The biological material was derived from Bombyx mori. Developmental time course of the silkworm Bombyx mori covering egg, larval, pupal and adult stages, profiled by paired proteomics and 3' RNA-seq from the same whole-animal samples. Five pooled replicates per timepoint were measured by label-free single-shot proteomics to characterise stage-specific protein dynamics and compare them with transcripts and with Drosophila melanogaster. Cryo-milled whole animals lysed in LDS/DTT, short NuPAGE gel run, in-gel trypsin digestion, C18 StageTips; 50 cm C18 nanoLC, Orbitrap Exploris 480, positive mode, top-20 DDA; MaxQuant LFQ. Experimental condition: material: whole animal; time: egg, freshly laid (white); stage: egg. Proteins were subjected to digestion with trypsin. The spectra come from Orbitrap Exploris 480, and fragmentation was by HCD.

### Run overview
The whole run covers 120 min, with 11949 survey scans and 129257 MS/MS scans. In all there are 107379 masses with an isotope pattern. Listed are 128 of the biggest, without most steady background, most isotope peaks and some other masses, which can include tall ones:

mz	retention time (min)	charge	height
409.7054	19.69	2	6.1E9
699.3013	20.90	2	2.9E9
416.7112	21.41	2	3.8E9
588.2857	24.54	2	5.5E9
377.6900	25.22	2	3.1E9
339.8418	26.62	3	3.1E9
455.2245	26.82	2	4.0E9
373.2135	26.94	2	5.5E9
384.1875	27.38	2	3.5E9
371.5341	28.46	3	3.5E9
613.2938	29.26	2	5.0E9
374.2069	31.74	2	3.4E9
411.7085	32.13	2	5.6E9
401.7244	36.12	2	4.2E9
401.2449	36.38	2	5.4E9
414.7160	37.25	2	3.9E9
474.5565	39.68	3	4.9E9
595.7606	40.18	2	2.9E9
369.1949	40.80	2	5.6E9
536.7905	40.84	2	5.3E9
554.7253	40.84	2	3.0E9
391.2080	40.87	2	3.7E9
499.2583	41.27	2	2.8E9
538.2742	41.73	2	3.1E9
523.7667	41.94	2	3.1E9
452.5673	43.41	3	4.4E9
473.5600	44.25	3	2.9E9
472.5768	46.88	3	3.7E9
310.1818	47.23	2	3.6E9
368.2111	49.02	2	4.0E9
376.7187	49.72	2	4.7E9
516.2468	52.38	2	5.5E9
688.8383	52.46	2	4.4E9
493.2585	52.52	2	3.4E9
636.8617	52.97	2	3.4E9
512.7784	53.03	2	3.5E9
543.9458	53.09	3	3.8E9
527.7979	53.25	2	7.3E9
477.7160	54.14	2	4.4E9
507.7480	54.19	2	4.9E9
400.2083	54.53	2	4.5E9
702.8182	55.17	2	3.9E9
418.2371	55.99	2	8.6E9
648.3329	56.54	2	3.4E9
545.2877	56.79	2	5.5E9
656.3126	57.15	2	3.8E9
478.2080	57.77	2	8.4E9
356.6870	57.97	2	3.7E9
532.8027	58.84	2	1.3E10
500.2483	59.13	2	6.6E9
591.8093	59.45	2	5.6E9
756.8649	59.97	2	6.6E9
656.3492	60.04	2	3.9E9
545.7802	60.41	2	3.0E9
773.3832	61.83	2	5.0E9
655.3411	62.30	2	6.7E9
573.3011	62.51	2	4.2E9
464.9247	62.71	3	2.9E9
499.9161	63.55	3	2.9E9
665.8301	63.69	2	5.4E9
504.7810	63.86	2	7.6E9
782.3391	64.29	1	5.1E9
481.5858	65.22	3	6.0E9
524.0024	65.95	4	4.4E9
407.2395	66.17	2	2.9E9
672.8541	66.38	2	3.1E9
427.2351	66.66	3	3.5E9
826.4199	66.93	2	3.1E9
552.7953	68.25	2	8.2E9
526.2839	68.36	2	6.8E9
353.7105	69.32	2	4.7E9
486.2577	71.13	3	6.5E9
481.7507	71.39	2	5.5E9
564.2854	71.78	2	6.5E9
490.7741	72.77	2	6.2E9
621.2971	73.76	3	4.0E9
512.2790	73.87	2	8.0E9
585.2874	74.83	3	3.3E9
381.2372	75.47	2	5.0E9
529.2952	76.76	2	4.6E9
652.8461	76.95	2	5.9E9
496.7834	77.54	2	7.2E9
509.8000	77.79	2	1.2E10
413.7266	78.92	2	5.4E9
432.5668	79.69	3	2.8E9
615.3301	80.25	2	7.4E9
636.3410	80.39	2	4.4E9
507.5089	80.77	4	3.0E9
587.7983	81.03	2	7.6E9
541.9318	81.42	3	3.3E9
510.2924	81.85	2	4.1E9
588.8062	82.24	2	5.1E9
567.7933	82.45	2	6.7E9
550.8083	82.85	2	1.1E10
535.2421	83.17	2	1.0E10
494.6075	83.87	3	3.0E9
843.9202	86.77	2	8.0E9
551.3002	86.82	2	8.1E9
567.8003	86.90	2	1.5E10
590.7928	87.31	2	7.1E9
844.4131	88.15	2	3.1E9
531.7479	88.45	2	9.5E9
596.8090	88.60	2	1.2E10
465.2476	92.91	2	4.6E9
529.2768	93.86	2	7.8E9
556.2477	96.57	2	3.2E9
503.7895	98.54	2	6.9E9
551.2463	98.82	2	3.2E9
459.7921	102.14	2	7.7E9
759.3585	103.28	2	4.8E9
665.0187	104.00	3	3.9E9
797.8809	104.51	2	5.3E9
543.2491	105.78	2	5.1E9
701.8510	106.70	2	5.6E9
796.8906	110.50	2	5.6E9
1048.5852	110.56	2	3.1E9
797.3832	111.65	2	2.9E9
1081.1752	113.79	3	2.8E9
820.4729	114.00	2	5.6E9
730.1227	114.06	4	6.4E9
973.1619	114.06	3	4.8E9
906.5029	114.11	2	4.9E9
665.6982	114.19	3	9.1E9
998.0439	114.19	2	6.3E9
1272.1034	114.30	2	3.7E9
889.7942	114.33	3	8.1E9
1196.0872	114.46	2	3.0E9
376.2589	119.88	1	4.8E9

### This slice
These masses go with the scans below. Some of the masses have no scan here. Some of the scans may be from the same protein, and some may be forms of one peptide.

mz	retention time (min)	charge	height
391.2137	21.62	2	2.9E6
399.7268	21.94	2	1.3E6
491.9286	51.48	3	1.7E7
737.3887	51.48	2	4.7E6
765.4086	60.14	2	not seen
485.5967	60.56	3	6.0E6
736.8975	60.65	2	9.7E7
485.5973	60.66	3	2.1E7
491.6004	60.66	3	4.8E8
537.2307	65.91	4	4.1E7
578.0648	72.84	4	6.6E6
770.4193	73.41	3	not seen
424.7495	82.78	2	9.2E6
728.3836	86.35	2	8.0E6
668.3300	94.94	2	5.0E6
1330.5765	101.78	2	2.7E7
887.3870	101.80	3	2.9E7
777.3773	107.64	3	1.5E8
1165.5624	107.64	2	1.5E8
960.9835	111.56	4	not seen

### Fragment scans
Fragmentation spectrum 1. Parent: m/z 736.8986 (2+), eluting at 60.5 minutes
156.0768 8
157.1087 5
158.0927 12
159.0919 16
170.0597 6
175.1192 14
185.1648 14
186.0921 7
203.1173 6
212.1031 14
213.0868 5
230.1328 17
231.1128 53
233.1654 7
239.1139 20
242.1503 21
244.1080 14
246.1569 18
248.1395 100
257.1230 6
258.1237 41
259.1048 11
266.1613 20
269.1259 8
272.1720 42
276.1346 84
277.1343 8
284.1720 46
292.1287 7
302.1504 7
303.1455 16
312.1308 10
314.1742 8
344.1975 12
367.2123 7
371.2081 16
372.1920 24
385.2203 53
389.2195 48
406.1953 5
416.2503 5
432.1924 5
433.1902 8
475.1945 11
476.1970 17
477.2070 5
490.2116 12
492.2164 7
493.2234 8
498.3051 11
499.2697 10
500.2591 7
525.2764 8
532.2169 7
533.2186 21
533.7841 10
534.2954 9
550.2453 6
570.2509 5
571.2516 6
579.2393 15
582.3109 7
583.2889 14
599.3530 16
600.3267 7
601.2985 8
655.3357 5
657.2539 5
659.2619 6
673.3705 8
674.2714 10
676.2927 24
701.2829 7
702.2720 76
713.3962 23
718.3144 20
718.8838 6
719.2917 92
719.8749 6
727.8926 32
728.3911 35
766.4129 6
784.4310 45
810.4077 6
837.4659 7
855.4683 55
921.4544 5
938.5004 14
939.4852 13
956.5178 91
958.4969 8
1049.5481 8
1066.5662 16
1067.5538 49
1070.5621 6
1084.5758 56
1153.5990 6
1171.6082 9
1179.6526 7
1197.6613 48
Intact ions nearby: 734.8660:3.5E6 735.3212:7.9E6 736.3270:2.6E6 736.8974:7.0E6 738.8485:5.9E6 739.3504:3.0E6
Peak annotations:
284.1720,y2
385.2203,y3
498.3051,y4
599.3530,y5
713.3962,y6
784.4310,y7
855.4683,y8
956.5178,y9
1084.5758,y10
1197.6613,y11
276.1346,b2
389.2195,b3
266.1613,y2-H2O
367.2123,y3-H2O
837.4659,y8-H2O
938.5004,y9-H2O
939.4852,y9-NH3
1066.5662,y10-H2O
1067.5538,y10-NH3
533.7841,y10-H2O²⁺
1179.6526,y11-H2O
258.1237,b2-H2O
259.1048,b2-NH3
371.2081,b3-H2O
372.1920,b3-NH3
499.2697,b4-H2O
601.2985,b5-NH3
1070.5621,b10-H2O
1171.6082,b11-H2O
655.3357,b12-NH3²⁺
248.1395,a2
727.8926,precursor-H2O²⁺
728.3911,precursor-NH3²⁺
239.1139,internal-TH
242.1503,internal-IQ
257.1230,internal-AAN
Call: QFIQTAANTITHK, probability 99%
Protein: Apolipophorin protein (I, G1UIS8)

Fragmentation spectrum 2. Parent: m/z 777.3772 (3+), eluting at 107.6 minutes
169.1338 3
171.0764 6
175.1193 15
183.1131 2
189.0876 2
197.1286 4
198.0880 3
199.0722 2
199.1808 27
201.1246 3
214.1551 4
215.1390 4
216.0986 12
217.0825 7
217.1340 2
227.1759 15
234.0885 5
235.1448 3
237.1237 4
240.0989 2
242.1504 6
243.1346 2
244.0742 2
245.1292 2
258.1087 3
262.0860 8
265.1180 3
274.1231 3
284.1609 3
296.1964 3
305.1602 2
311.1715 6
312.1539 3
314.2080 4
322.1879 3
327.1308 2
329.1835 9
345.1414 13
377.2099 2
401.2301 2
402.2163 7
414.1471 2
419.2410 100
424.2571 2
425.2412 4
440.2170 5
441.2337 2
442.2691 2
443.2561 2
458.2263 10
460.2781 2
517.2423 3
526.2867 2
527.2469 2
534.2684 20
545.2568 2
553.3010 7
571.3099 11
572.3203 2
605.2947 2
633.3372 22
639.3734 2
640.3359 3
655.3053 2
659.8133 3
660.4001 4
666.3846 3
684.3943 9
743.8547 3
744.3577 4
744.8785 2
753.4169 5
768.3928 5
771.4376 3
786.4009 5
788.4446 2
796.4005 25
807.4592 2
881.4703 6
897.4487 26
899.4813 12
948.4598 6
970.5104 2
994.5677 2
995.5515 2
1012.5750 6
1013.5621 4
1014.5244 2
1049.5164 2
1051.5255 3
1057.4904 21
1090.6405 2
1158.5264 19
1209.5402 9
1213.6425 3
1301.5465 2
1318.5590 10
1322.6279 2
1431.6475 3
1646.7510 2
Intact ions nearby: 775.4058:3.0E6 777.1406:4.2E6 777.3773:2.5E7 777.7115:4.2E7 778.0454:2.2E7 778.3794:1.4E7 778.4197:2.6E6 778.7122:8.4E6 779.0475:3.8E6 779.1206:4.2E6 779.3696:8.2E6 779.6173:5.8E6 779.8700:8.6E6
Peak annotations:
175.1193,y1
322.1879,y2
419.2410,y3
534.2684,y4
633.3372,y5
796.4005,y6
897.4487,y7
1158.5264,y9
1318.5590,y10
1431.6475,y11
227.1759,b2
314.2080,b3
443.2561,b4
571.3099,b5
684.3943,b6
899.4813,b8
1012.5750,b9
305.1602,y2-NH3
401.2301,y3-H2O
402.2163,y3-NH3
517.2423,y4-NH3
296.1964,b3-H2O
425.2412,b4-H2O
553.3010,b5-H2O
666.3846,b6-H2O
753.4169,b7-H2O
881.4703,b8-H2O
994.5677,b9-H2O
995.5515,b9-NH3
199.1808,a2
183.1131,internal-LS-H2O
189.0876,internal-SE-CO
198.0880,internal-SQ-H2O
199.0722,internal-SE-H2O
201.1246,internal-LS
214.1551,internal-QL-CO
216.0986,internal-SQ
217.0825,internal-SE
217.1340,internal-PF-CO
237.1237,internal-TY-CO
240.0989,internal-EQ-H2O
242.1504,internal-QL
244.0742,internal-C[Carbamidomethyl]T-H2O
245.1292,internal-PF
258.1087,internal-EQ
262.0860,internal-C[Carbamidomethyl]T
265.1180,internal-TY
274.1231,internal-LC[Carbamidomethyl]
311.1715,internal-QLS-H2O
312.1539,internal-VDP
327.1308,internal-SEQ-H2O
329.1835,internal-QLS
345.1414,internal-SEQ
442.2691,internal-LSQL
458.2263,internal-LSEQ
Call: LLSEQLSQLC[Carbamidomethyl]TC[Carbamidomethyl]TYVDPFR, probability 99%
Protein: Apolipophorin protein (I, G1UIS8)

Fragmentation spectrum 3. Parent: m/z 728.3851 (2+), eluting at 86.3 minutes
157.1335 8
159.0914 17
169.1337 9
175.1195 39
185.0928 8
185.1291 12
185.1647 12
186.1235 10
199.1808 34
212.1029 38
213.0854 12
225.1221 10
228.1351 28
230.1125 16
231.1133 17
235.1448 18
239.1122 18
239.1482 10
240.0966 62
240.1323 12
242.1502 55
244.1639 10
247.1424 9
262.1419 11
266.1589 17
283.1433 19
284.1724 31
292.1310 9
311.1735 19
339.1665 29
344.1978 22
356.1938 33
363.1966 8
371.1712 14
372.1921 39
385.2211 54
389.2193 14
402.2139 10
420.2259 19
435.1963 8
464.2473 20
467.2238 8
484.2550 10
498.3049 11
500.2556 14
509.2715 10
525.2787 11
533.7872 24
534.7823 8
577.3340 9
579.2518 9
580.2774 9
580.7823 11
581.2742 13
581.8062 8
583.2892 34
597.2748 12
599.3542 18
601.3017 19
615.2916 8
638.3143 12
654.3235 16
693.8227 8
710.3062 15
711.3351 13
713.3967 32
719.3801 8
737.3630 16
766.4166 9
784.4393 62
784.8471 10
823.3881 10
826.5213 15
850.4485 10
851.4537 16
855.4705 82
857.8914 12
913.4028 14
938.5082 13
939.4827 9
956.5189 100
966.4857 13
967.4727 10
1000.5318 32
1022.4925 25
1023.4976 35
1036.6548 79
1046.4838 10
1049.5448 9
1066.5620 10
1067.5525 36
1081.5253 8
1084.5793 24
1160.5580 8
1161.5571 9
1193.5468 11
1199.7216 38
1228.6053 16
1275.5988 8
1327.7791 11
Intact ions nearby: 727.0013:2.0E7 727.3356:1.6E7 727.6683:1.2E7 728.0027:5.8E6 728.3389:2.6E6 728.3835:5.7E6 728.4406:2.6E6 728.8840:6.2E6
Against scan 1, this peptide measures about 17.03 Da lighter. Shared peaks include that scan's y3, y4, y5, y6, y7, y8, y9 and y10. Shifted by that mass: that scan's b3 to 372.1921.
Peak annotations:
284.1724,y2
385.2211,y3
498.3049,y4
599.3542,y5
713.3967,y6
784.4393,y7
855.4705,y8
956.5189,y9
1084.5793,y10
372.1921,b3
500.2556,b4
601.3017,b5
766.4166,y7-H2O
938.5082,y9-H2O
1066.5620,y10-H2O
1067.5525,y10-NH3
533.7872,y10-H2O²⁺
583.2892,b5-H2O
654.3235,b6-H2O
231.1133,a2
344.1978,a3
719.3801,precursor-H2O²⁺
389.2193,internal-FIQ
Call: [Gln->pyro-Glu]-QFIQTAANTITHK, probability 99%
Protein: Apolipophorin protein (I, G1UIS8)

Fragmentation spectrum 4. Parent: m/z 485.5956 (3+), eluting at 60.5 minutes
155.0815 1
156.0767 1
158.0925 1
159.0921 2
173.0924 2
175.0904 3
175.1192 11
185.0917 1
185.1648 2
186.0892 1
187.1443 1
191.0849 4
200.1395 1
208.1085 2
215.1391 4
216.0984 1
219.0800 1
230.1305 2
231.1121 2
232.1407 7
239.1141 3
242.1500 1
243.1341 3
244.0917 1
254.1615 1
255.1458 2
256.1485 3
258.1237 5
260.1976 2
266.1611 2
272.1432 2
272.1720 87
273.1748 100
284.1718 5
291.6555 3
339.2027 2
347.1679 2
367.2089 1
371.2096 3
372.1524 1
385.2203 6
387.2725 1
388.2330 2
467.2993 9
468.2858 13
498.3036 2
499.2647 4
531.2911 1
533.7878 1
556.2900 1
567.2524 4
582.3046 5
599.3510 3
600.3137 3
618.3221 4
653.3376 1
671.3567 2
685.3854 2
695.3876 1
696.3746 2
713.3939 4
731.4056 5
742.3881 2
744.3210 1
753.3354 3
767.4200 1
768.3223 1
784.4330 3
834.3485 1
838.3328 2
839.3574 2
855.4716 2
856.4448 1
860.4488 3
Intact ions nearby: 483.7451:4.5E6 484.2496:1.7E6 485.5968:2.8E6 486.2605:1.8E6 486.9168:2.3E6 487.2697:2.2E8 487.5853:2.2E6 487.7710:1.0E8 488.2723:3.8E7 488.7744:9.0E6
Against scan 1, the neutral mass is about 18.02 Da lighter. The peaks in common include scan 1's y2, y3, y4, y5, y6, y7 and y8.
Peak annotations:
284.1718,y2
385.2203,y3
498.3036,y4
599.3510,y5
713.3939,y6
784.4330,y7
855.4716,y8
533.7878,y10²⁺
600.3137,b5
671.3567,b6
742.3881,b7
266.1611,y2-H2O
367.2089,y3-H2O
695.3876,y6-H2O
696.3746,y6-NH3
258.1237,b2-H2O
371.2096,b3-H2O
499.2647,b4-H2O
582.3046,b5-H2O
653.3376,b6-H2O
Call: QFIQT[Dehydrated]AANTITHK, probability 85% / other, probability 15%
Protein: Apolipophorin protein (I, G1UIS8)

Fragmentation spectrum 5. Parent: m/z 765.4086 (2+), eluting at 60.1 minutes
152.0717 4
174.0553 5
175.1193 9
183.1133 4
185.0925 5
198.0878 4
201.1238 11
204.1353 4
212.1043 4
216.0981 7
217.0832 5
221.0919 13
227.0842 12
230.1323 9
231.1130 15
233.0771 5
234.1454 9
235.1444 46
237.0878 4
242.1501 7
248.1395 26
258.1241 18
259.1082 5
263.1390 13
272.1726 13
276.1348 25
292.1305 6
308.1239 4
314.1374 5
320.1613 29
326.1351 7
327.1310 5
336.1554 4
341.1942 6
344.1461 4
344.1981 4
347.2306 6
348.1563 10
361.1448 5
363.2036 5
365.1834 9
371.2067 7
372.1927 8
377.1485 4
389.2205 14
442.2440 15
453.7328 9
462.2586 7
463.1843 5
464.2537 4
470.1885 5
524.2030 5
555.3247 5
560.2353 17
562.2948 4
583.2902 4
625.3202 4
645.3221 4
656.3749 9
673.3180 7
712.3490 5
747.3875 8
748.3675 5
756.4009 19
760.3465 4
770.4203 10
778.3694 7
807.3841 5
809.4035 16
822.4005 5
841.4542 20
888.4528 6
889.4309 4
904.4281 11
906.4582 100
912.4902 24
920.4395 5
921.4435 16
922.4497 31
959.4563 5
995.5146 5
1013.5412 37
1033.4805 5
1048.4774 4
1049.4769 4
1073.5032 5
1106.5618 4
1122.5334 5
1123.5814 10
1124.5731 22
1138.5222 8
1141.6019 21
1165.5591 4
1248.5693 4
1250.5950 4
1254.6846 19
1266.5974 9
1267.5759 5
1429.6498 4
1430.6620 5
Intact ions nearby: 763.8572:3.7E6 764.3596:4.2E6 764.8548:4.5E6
Compared with scan 1, the neutral mass is about 57.02 Da heavier. Recurring here: scan 1's b2 and b3. Moved by the same mass: scan 1's y2 to 341.1942, y3 to 442.2440, y4 to 555.3247, y5 to 656.3749, y6 to 770.4203.
Peak annotations:
204.1353,y1
341.1942,y2
442.2440,y3
555.3247,y4
656.3749,y5
770.4203,y6
841.4542,y7
912.4902,y8
1013.5412,y9
1141.6019,y10
1254.6846,y11
276.1348,b2
389.2205,b3
1123.5814,y10-H2O
1124.5731,y10-NH3
562.2948,y10-H2O²⁺
258.1241,b2-H2O
259.1082,b2-NH3
371.2067,b3-H2O
372.1927,b3-NH3
248.1395,a2
756.4009,precursor-H2O²⁺
Call: QFIQTAANTITHK[Carbamidomethyl], probability 50% / QFIQTAANTITH[Carbamidomethyl]K, probability 25% / other, probability 25%
The site of the modification is ambiguous.
Protein: Apolipophorin protein (I, G1UIS8), if the peptide is right

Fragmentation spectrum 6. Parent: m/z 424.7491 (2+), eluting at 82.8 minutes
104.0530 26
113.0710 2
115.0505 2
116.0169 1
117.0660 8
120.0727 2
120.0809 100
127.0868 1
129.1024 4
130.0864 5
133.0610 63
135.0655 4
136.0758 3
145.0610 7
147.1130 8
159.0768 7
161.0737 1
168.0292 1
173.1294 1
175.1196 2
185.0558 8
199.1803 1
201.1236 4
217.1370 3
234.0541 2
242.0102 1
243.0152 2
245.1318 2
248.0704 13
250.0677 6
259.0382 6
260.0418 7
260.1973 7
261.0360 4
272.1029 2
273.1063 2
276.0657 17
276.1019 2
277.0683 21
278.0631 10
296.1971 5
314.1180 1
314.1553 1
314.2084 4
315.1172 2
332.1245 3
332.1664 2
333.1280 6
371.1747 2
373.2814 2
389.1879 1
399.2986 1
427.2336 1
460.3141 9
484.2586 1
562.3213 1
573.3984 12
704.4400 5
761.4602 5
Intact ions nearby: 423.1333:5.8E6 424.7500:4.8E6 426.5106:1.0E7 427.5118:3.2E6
Peak annotations:
147.1130,y1
260.1973,y2
373.2814,y3
460.3141,y4
573.3984,y5
704.4400,y6
761.4602,y7
145.0610,b2
276.1019,b3
389.1879,b4
129.1024,y1-H2O
130.0864,y1-NH3
371.1747,b4-H2O
117.0660,a2
296.1971,internal-LSL-H2O
314.1553,internal-MLS-H2O
314.2084,internal-LSL
332.1664,internal-MLS
104.0530,M immonium
Call: SGMLSLIK, probability 99%
Protein: C-type lectin domain-containing protein (101736745, A0A8R2AI98)

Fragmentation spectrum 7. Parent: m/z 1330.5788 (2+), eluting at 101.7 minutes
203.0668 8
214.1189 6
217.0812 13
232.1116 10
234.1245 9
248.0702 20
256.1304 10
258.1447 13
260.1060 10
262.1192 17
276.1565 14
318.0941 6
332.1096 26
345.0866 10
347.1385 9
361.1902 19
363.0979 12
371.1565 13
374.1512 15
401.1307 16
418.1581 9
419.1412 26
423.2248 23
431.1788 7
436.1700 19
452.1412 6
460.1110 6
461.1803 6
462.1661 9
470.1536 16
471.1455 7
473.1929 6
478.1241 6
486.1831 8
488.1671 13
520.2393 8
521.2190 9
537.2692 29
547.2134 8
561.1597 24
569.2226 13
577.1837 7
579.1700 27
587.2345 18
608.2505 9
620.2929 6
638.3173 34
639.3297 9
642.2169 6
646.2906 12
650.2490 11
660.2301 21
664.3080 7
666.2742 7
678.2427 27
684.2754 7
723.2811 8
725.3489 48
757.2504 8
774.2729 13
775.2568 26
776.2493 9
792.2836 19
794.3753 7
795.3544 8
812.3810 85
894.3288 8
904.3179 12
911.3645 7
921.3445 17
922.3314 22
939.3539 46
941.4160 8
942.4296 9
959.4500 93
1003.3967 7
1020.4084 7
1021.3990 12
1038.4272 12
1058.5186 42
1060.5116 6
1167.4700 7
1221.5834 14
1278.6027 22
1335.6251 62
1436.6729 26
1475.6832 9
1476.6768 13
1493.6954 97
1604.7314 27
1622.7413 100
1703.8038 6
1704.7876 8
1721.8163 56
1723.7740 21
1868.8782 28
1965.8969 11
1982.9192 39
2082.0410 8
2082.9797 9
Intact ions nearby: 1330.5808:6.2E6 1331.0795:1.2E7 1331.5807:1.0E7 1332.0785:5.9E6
Peak annotations:
276.1565,y2
423.2248,y3
537.2692,y4
638.3173,y5
725.3489,y6
812.3810,y7
959.4500,y8
1058.5186,y9
1221.5834,y10
1278.6027,y11
1335.6251,y12
1436.6729,y13
1493.6954,y14
1622.7413,y15
1721.8163,y16
1868.8782,y17
1982.9192,y18
217.0812,b2
332.1096,b3
419.1412,b4
579.1700,b5
678.2427,b6
792.2836,b7
939.3539,b8
1038.4272,b9
1167.4700,b10
258.1447,y2-H2O
520.2393,y4-NH3
794.3753,y7-H2O
795.3544,y7-NH3
942.4296,y8-NH3
1475.6832,y14-H2O
1476.6768,y14-NH3
1604.7314,y15-H2O
1703.8038,y16-H2O
1704.7876,y16-NH3
1965.8969,y18-NH3
401.1307,b4-H2O
561.1597,b5-H2O
660.2301,b6-H2O
774.2729,b7-H2O
775.2568,b7-NH3
921.3445,b8-H2O
922.3314,b8-NH3
1020.4084,b9-H2O
1021.3990,b9-NH3
650.2490,a6
911.3645,a8
203.0668,internal-DS
214.1189,internal-VN
232.1116,internal-C[Carbamidomethyl]V-CO
234.1245,internal-NF-CO
248.0702,internal-SC[Carbamidomethyl]
260.1060,internal-C[Carbamidomethyl]V
262.1192,internal-NF
318.0941,internal-DDS
345.0866,internal-DSC[Carbamidomethyl]-H2O
347.1385,internal-SC[Carbamidomethyl]V
361.1902,internal-VNF
363.0979,internal-DSC[Carbamidomethyl]
374.1512,internal-C[Carbamidomethyl]VN
461.1803,internal-SC[Carbamidomethyl]VN
462.1661,internal-DSC[Carbamidomethyl]V
478.1241,internal-DDSC[Carbamidomethyl]
521.2190,internal-C[Carbamidomethyl]VNF
Call: TDDSC[Carbamidomethyl]VNFVEGTGGYVFSSTNFEK, probability 99%
Protein: Apolipophorin protein (I, G1UIS8)

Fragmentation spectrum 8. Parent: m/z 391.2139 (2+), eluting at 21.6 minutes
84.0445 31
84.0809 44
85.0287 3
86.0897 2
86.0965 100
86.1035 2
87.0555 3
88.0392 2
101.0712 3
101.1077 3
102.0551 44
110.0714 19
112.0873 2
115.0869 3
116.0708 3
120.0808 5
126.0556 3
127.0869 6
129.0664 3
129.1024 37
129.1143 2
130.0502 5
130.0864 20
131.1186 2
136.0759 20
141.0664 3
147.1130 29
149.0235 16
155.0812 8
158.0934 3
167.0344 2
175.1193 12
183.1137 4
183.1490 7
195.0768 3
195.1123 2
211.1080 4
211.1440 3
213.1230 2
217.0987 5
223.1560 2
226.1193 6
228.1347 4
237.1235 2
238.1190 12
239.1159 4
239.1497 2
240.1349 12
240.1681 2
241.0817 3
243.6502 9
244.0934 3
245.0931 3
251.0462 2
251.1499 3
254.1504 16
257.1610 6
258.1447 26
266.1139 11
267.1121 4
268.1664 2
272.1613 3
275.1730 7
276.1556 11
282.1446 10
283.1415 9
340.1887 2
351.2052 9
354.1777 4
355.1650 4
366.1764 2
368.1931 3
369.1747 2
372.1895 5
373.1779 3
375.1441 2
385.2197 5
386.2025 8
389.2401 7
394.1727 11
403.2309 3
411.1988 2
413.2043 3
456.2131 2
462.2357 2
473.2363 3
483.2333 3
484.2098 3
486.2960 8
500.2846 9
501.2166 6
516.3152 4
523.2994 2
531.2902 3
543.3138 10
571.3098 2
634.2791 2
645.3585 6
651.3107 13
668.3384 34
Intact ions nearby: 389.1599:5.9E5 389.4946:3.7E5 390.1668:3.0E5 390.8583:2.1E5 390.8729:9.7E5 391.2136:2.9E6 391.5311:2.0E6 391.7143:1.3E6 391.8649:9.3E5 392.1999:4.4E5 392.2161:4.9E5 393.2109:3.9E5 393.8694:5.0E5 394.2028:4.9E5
Peak annotations:
147.1130,y1
275.1730,y2
403.2309,y3
500.2846,y4
668.3384,y6
211.1080,b2
282.1446,b3
129.1024,y1-H2O
130.0864,y1-NH3
257.1610,y2-H2O
258.1447,y2-NH3
385.2197,y3-H2O
386.2025,y3-NH3
651.3107,y6-NH3
183.1137,a2
254.1504,a3
266.1139,internal-N[Ammonia-loss]AP
354.1777,internal-PQQ
394.1727,internal-N[Ammonia-loss]APQ
84.0445,Q-NH3 immonium
84.0809,K-NH3 immonium
86.0965,L/I immonium
101.0712,Q immonium
101.1077,K immonium
Call: LN[Ammonia-loss]APQQK, probability 50% / other, probability 50%
Protein: Apolipophorin protein (I, G1UIS8), if the peptide is right

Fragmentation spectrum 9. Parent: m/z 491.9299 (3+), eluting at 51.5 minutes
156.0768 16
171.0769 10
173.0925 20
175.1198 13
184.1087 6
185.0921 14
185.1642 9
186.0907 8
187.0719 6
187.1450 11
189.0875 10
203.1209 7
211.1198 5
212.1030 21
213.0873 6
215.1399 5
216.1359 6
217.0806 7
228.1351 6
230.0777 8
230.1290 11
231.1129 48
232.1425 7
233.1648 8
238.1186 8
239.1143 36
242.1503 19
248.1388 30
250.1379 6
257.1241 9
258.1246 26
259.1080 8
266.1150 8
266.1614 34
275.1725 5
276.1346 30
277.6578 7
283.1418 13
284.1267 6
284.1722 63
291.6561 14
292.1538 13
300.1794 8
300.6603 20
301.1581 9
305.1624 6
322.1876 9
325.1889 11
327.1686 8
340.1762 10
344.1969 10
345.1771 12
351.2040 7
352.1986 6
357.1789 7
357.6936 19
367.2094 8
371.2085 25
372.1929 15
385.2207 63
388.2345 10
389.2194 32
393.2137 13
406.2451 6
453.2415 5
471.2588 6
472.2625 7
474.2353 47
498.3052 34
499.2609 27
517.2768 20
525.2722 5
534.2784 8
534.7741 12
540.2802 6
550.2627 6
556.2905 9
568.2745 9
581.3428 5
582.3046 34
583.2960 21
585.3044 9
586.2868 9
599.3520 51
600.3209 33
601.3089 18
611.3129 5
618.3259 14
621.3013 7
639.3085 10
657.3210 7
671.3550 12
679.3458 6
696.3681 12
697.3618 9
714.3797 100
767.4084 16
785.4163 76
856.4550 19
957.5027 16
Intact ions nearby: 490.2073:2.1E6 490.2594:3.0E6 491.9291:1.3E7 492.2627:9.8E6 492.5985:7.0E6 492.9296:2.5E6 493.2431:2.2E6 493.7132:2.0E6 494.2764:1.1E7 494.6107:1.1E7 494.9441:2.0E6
Compared with scan 1, this peptide measures about 0.99 Da heavier. Shared peaks include that scan's b2, b3, y2, y3, y4 and y5. Shifted by that mass: scan 1's y6 to 714.3797, y7 to 785.4163, y8 to 856.4550, y9 to 957.5027.
Peak annotations:
284.1722,y2
385.2207,y3
498.3052,y4
599.3520,y5
300.1794,y5²⁺
714.3797,y6
357.6936,y6²⁺
785.4163,y7
393.2137,y7²⁺
856.4550,y8
957.5027,y9
276.1346,b2
389.2194,b3
517.2768,b4
618.3259,b5
266.1614,y2-H2O
367.2094,y3-H2O
184.1087,y3-H2O²⁺
581.3428,y5-H2O
696.3681,y6-H2O
767.4084,y7-H2O
534.2784,y10-H2O²⁺
534.7741,y10-NH3²⁺
258.1246,b2-H2O
259.1080,b2-NH3
371.2085,b3-H2O
372.1929,b3-NH3
600.3209,b5-H2O
671.3550,b6-H2O
248.1388,a2
173.0925,internal-TA
187.0719,internal-AN[Deamidated]
187.1450,internal-TI-CO
189.0875,internal-N[Deamidated]T-CO
211.1198,internal-TH-CO
215.1399,internal-TI
217.0806,internal-N[Deamidated]T
239.1143,internal-TH
242.1503,internal-IQ
352.1986,internal-ITH
Call: QFIQTAAN[Deamidated]TITHK, probability 99%
Protein: Apolipophorin protein (I, G1UIS8)

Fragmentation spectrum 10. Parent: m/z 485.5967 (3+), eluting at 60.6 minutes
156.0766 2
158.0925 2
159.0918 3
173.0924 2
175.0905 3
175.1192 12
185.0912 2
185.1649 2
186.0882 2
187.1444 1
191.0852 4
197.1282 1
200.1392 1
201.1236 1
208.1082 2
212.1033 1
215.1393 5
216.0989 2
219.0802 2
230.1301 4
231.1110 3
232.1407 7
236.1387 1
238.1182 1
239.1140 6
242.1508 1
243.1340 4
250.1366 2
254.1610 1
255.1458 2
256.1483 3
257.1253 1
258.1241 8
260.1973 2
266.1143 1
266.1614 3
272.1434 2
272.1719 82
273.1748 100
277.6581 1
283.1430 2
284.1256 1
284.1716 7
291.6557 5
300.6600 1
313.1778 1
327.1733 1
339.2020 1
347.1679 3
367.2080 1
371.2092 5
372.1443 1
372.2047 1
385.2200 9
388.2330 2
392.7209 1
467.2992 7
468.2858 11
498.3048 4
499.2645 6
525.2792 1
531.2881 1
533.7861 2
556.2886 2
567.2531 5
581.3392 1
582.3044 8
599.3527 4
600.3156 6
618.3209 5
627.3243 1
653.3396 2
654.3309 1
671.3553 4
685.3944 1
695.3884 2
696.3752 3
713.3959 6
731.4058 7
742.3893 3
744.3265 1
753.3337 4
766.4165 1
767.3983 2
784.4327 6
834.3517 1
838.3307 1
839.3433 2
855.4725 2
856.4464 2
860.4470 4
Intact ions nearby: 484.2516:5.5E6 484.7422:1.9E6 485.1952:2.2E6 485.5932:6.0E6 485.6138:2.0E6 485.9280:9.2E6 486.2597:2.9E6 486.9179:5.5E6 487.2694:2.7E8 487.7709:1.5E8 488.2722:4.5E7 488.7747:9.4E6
The same precursor as scan 4 and at about the same time. Shared peaks include that scan's y2, y3, y4, y5, y6, y7, y8 and y10²⁺.
Peak annotations:
284.1716,y2
385.2200,y3
498.3048,y4
599.3527,y5
713.3959,y6
784.4327,y7
392.7209,y7²⁺
855.4725,y8
533.7861,y10²⁺
600.3156,b5
671.3553,b6
742.3893,b7
266.1614,y2-H2O
367.2080,y3-H2O
581.3392,y5-H2O
695.3884,y6-H2O
696.3752,y6-NH3
766.4165,y7-H2O
525.2792,y10-NH3²⁺
258.1241,b2-H2O
371.2092,b3-H2O
499.2645,b4-H2O
582.3044,b5-H2O
653.3396,b6-H2O
654.3309,b6-NH3
257.1253,internal-AAN
283.1430,internal-QT[Dehydrated]A
Call: QFIQT[Dehydrated]AANTITHK, probability 85% / other, probability 15%
Protein: Apolipophorin protein (I, G1UIS8)

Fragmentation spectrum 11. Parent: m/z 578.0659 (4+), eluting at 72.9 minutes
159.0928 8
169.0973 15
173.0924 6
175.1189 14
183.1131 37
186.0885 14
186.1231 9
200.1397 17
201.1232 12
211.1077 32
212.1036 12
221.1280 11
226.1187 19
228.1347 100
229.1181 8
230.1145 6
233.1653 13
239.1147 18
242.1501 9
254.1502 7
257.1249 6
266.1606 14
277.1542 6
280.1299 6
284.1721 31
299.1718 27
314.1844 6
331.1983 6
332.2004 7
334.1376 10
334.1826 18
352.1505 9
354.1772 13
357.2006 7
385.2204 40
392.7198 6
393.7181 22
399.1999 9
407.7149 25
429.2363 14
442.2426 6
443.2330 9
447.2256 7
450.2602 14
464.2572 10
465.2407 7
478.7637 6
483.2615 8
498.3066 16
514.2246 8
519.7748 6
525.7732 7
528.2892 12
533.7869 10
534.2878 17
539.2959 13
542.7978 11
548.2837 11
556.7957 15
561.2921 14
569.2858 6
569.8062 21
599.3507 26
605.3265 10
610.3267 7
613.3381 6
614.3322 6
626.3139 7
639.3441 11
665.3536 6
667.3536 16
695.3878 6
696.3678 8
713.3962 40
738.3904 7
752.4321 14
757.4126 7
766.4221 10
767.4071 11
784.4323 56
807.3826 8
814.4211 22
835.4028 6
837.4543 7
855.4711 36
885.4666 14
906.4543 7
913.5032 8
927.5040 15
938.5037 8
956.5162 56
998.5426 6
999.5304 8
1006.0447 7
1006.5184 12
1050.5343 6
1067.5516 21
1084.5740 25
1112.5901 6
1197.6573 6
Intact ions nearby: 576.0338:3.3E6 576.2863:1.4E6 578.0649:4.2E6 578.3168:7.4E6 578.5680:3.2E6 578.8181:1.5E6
Against scan 1, the neutral mass is about 836.45 Da heavier. The peaks in common include that scan's y4, y5, y6, y7, y8, y9, y10 and y11. Moved by the same mass: scan 1's b2 to 1112.5901 (b9 here).
Peak annotations:
284.1721,y2
385.2204,y3
498.3066,y4
599.3507,y5
713.3962,y6
357.2006,y6²⁺
784.4323,y7
392.7198,y7²⁺
855.4711,y8
956.5162,y9
478.7637,y9²⁺
1084.5740,y10
542.7978,y10²⁺
1197.6573,y11
1006.0447,y17²⁺
228.1347,b2
299.1718,b3
837.4543,b7
483.2615,b8²⁺
1112.5901,b9
556.7957,b9²⁺
613.3381,b10²⁺
266.1606,y2-H2O
695.3878,y6-H2O
696.3678,y6-NH3
766.4221,y7-H2O
767.4071,y7-NH3
938.5037,y9-H2O
1067.5516,y10-NH3
533.7869,y10-H2O²⁺
211.1077,b2-NH3
548.2837,b9-NH3²⁺
200.1397,a2
169.0973,internal-AP
173.0924,internal-TA
186.0885,internal-NA
212.1036,internal-QT-H2O
226.1187,internal-PQ
230.1145,internal-QT
239.1147,internal-TH
242.1501,internal-IQ
257.1249,internal-QQ
314.1844,internal-QK[Carbamidomethyl]
354.1772,internal-PQQ
442.2426,internal-QQK[Carbamidomethyl]
539.2959,internal-PQQK[Carbamidomethyl]
667.3536,internal-PQQK[Carbamidomethyl]Q
814.4211,internal-PQQK[Carbamidomethyl]QF
Call: LNAPQQK[Carbamidomethyl]QFIQTAANTITHK, probability 70% / other, probability 30%
Protein: Apolipophorin protein (I, G1UIS8), if the peptide is right

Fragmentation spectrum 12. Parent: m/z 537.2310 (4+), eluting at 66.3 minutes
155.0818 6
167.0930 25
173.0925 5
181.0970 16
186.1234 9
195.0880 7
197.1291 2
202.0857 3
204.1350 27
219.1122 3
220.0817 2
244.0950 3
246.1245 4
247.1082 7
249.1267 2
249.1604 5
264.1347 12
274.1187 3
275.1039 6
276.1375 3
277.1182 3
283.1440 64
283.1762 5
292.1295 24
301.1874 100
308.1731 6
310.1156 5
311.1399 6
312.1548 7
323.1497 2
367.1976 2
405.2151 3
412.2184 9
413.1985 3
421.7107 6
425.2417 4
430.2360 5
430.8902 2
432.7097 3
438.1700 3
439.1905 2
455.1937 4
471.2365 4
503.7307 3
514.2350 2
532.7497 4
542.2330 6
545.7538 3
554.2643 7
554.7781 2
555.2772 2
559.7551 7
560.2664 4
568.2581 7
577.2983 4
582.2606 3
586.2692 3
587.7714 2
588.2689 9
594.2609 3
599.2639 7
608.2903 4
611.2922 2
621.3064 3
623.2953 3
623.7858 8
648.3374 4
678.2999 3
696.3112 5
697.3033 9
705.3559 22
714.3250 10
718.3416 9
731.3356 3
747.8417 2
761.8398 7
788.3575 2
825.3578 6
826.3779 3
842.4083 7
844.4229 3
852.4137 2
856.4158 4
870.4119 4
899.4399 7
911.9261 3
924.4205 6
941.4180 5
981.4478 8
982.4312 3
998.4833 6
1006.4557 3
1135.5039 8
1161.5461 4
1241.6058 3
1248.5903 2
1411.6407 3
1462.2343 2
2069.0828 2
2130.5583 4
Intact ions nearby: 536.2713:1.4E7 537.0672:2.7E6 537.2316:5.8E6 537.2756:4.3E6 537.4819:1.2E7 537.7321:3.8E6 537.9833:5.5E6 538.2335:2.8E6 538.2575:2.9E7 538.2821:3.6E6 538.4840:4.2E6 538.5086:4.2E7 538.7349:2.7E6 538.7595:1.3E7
Peak annotations: no assignments
Call: none found

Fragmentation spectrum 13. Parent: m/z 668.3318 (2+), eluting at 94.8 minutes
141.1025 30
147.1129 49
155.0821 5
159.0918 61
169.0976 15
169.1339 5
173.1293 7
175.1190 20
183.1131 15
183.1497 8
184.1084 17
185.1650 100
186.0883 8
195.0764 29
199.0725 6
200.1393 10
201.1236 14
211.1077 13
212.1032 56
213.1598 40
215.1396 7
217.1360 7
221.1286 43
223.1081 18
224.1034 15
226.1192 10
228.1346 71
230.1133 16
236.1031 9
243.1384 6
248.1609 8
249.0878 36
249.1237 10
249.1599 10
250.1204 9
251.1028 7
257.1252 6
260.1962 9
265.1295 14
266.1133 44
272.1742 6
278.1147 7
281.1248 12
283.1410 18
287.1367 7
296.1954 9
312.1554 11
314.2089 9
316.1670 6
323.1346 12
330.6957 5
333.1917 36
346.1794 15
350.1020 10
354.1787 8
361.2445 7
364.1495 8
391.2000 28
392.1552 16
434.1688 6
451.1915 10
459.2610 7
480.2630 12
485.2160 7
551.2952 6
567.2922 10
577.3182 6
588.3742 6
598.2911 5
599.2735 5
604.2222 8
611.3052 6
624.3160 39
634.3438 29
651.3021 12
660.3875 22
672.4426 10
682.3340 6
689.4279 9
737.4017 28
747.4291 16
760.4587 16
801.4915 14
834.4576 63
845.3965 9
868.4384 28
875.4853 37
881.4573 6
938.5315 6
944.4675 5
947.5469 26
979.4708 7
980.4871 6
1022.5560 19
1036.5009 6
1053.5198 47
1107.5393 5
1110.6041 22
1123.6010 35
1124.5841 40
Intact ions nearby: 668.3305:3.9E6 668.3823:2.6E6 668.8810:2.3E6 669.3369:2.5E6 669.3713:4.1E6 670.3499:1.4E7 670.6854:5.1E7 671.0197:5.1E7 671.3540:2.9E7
Peak annotations:
147.1129,y1
333.1917,y2
480.2630,y3
567.2922,y4
624.3160,y5
737.4017,y6
868.4384,y7
1053.5198,y9
611.3052,y11²⁺
212.1032,b2
283.1410,b3
316.1670,y2-NH3
979.4708,y8-NH3
1036.5009,y9-NH3
1107.5393,y10-NH3
195.0764,b2-NH3
265.1295,b3-H2O
266.1133,b3-NH3
323.1346,b4-NH3
451.1915,b5-NH3
184.1084,a2
226.1192,internal-PAG
257.1252,internal-AGQ
354.1787,internal-PAGQ
485.2160,internal-PAGQM
159.0918,W immonium
Call: NPAGQMIGSFWK, probability 99%
Protein: C-type lectin domain-containing protein (101736745, A0A8R2AI98)
Further peaks fit a co-eluting peptide: LVTFDATNTLLK/2 at m/z 668.38, with b2 213.1598, y2 260.1962, b3 314.2089, y5 588.3742, y7 760.4587, y8 875.4853, y9 1022.5560, y10 1123.6010

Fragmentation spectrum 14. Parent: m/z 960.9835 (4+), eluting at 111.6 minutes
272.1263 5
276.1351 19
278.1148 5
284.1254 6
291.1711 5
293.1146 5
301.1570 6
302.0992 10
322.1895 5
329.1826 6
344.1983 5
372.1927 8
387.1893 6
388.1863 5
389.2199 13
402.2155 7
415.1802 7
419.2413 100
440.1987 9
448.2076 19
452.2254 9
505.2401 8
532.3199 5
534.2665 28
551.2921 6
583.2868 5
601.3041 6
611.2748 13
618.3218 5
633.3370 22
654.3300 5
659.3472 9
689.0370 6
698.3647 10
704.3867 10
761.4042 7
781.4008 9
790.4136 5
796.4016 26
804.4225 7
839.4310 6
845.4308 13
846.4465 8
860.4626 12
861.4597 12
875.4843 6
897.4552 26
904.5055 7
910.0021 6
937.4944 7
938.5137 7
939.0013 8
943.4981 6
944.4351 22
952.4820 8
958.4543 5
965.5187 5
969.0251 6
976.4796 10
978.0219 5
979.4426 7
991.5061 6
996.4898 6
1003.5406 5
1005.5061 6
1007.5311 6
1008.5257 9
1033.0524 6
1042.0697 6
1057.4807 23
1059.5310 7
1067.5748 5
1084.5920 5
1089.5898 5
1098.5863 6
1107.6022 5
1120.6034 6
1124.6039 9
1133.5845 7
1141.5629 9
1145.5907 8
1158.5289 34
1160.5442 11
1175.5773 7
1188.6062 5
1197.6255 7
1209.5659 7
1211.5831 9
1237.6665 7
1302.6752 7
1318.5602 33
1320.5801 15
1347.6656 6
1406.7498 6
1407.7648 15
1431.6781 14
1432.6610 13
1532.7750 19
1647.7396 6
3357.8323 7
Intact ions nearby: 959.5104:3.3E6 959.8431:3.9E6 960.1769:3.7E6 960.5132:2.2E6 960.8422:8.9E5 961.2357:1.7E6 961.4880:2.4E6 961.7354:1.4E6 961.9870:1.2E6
Peak annotations: no assignments
Call: no confident match

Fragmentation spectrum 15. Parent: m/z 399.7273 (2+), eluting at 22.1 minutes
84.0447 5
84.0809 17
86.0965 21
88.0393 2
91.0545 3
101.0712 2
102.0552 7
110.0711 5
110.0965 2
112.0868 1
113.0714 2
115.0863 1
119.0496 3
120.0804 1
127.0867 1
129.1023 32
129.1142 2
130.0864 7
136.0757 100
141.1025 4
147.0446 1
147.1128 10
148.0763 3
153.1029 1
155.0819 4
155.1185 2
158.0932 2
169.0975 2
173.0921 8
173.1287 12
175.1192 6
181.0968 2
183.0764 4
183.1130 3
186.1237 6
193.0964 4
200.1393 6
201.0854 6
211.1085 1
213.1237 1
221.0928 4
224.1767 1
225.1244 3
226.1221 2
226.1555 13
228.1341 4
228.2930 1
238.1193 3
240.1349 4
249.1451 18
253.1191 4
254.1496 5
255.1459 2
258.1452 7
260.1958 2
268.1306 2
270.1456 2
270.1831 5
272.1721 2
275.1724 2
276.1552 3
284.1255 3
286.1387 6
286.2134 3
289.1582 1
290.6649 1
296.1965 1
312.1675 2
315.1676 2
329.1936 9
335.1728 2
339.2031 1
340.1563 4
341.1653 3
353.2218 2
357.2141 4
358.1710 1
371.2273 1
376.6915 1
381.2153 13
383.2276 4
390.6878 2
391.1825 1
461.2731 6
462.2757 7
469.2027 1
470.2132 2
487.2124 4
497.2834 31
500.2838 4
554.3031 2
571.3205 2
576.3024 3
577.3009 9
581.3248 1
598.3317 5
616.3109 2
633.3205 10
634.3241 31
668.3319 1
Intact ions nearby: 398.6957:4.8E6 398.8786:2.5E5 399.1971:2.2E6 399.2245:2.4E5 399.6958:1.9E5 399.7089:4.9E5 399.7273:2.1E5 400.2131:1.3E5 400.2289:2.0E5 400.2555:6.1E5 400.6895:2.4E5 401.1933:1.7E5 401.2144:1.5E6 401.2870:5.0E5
Peak annotations:
147.1128,y1
275.1724,y2
500.2838,y4
571.3205,y5
228.1341,b2
129.1023,y1-H2O
130.0864,y1-NH3
258.1452,y2-NH3
668.3319,y6-NH3
211.1085,b2-NH3
200.1393,a2
84.0447,Q-NH3 immonium
84.0809,K-NH3 immonium
86.0965,L/I immonium
101.0712,Q immonium
Call: LNAPQQK, probability 85% / other, probability 15%
Protein: Apolipophorin protein (I, G1UIS8)

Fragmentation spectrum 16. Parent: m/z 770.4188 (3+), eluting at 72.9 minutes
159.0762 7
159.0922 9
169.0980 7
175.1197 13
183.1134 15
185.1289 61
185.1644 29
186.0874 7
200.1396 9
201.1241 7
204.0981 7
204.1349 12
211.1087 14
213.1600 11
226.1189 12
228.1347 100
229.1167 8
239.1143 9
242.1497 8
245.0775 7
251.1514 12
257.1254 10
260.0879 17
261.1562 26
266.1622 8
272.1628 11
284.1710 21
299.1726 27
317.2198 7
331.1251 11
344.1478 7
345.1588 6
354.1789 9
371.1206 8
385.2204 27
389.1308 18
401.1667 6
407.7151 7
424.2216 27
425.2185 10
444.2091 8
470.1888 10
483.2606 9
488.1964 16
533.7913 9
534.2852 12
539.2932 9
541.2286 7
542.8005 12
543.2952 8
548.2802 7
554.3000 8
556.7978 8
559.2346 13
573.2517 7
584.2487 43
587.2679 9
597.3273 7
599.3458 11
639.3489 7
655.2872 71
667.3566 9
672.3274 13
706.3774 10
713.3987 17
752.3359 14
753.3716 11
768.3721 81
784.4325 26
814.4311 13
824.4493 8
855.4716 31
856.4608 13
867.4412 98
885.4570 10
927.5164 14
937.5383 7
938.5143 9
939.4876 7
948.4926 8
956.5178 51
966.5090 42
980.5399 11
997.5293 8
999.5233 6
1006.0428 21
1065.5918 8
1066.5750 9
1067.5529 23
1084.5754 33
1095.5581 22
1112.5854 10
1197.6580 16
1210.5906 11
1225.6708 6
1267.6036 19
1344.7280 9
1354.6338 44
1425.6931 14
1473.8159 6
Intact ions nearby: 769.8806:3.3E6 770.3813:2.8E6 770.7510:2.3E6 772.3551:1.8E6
Against scan 1, this peptide measures about 836.45 Da heavier. Recurring here: scan 1's y3, y5, y6, y7, y8, y9, y10 and y11. Shifted by that mass: scan 1's b2 to 1112.5854 (b9 here), b3 to 1225.6708 (b10 here).
Peak annotations:
284.1710,y2
385.2204,y3
599.3458,y5
713.3987,y6
784.4325,y7
855.4716,y8
956.5178,y9
1084.5754,y10
1197.6580,y11
1344.7280,y12
1006.0428,y17²⁺
228.1347,b2
299.1726,b3
483.2606,b8²⁺
1112.5854,b9
556.7978,b9²⁺
1225.6708,b10
266.1622,y2-H2O
938.5143,y9-H2O
939.4876,y9-NH3
1066.5750,y10-H2O
1067.5529,y10-NH3
533.7913,y10-H2O²⁺
997.5293,y17-NH3²⁺
211.1087,b2-NH3
948.4926,b8-NH3
1095.5581,b9-NH3
548.2802,b9-NH3²⁺
200.1396,a2
257.1254,internal-AAN
354.1789,internal-PQQ
425.2185,internal-APQQ
539.2932,internal-PQQK[Carbamidomethyl]
667.3566,internal-PQQK[Carbamidomethyl]Q
Call: LNAPQQK[Carbamidomethyl]QFIQTAANTITHK, probability 70% / other, probability 30%
Protein: Apolipophorin protein (I, G1UIS8), if the peptide is right

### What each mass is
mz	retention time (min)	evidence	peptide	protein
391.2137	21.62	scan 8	LN[Ammonia-loss]APQQK (uncertain)	I, if the peptide is right
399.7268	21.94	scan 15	LNAPQQK	I
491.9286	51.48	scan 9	QFIQTAAN[Deamidated]TITHK	I
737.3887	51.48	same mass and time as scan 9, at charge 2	QFIQTAAN[Deamidated]TITHK	I
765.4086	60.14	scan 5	QFIQTAANTITHK[Carbamidomethyl] (uncertain)	I, if the peptide is right
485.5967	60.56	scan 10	QFIQT[Dehydrated]AANTITHK	I
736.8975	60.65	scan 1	QFIQTAANTITHK	I
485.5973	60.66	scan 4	QFIQT[Dehydrated]AANTITHK	I
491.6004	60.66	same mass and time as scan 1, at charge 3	QFIQTAANTITHK	I
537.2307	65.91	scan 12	unknown	-
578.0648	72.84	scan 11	LNAPQQK[Carbamidomethyl]QFIQTAANTITHK (uncertain)	I, if the peptide is right
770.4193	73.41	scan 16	LNAPQQK[Carbamidomethyl]QFIQTAANTITHK (uncertain)	I, if the peptide is right
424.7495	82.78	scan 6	SGMLSLIK	C-type lectin domain-containing protein (A0A8R2AI98)
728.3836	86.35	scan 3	[Gln->pyro-Glu]-QFIQTAANTITHK	I
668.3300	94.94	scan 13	NPAGQMIGSFWK	C-type lectin domain-containing protein (A0A8R2AI98)
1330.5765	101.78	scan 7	TDDSC[Carbamidomethyl]VNFVEGTGGYVFSSTNFEK	I
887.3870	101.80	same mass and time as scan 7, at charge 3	TDDSC[Carbamidomethyl]VNFVEGTGGYVFSSTNFEK	I
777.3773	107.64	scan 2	LLSEQLSQLC[Carbamidomethyl]TC[Carbamidomethyl]TYVDPFR	I
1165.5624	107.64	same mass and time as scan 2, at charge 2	LLSEQLSQLC[Carbamidomethyl]TC[Carbamidomethyl]TYVDPFR	I
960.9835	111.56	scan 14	unknown	-

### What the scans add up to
- Scans 1, 2, 3, 4, 7, 9, 10 and 15: 4 peptides of Apolipophorin protein (I, G1UIS8). These scans cover residues 3237-3299 of its 3317 residues. Scans 5, 8, 11 and 16 may belong here too.
- Scans 6 and 13: 2 peptides of C-type lectin domain-containing protein (101736745, A0A8R2AI98). These scans cover residues 69-76 and 219-230 of its 312 residues.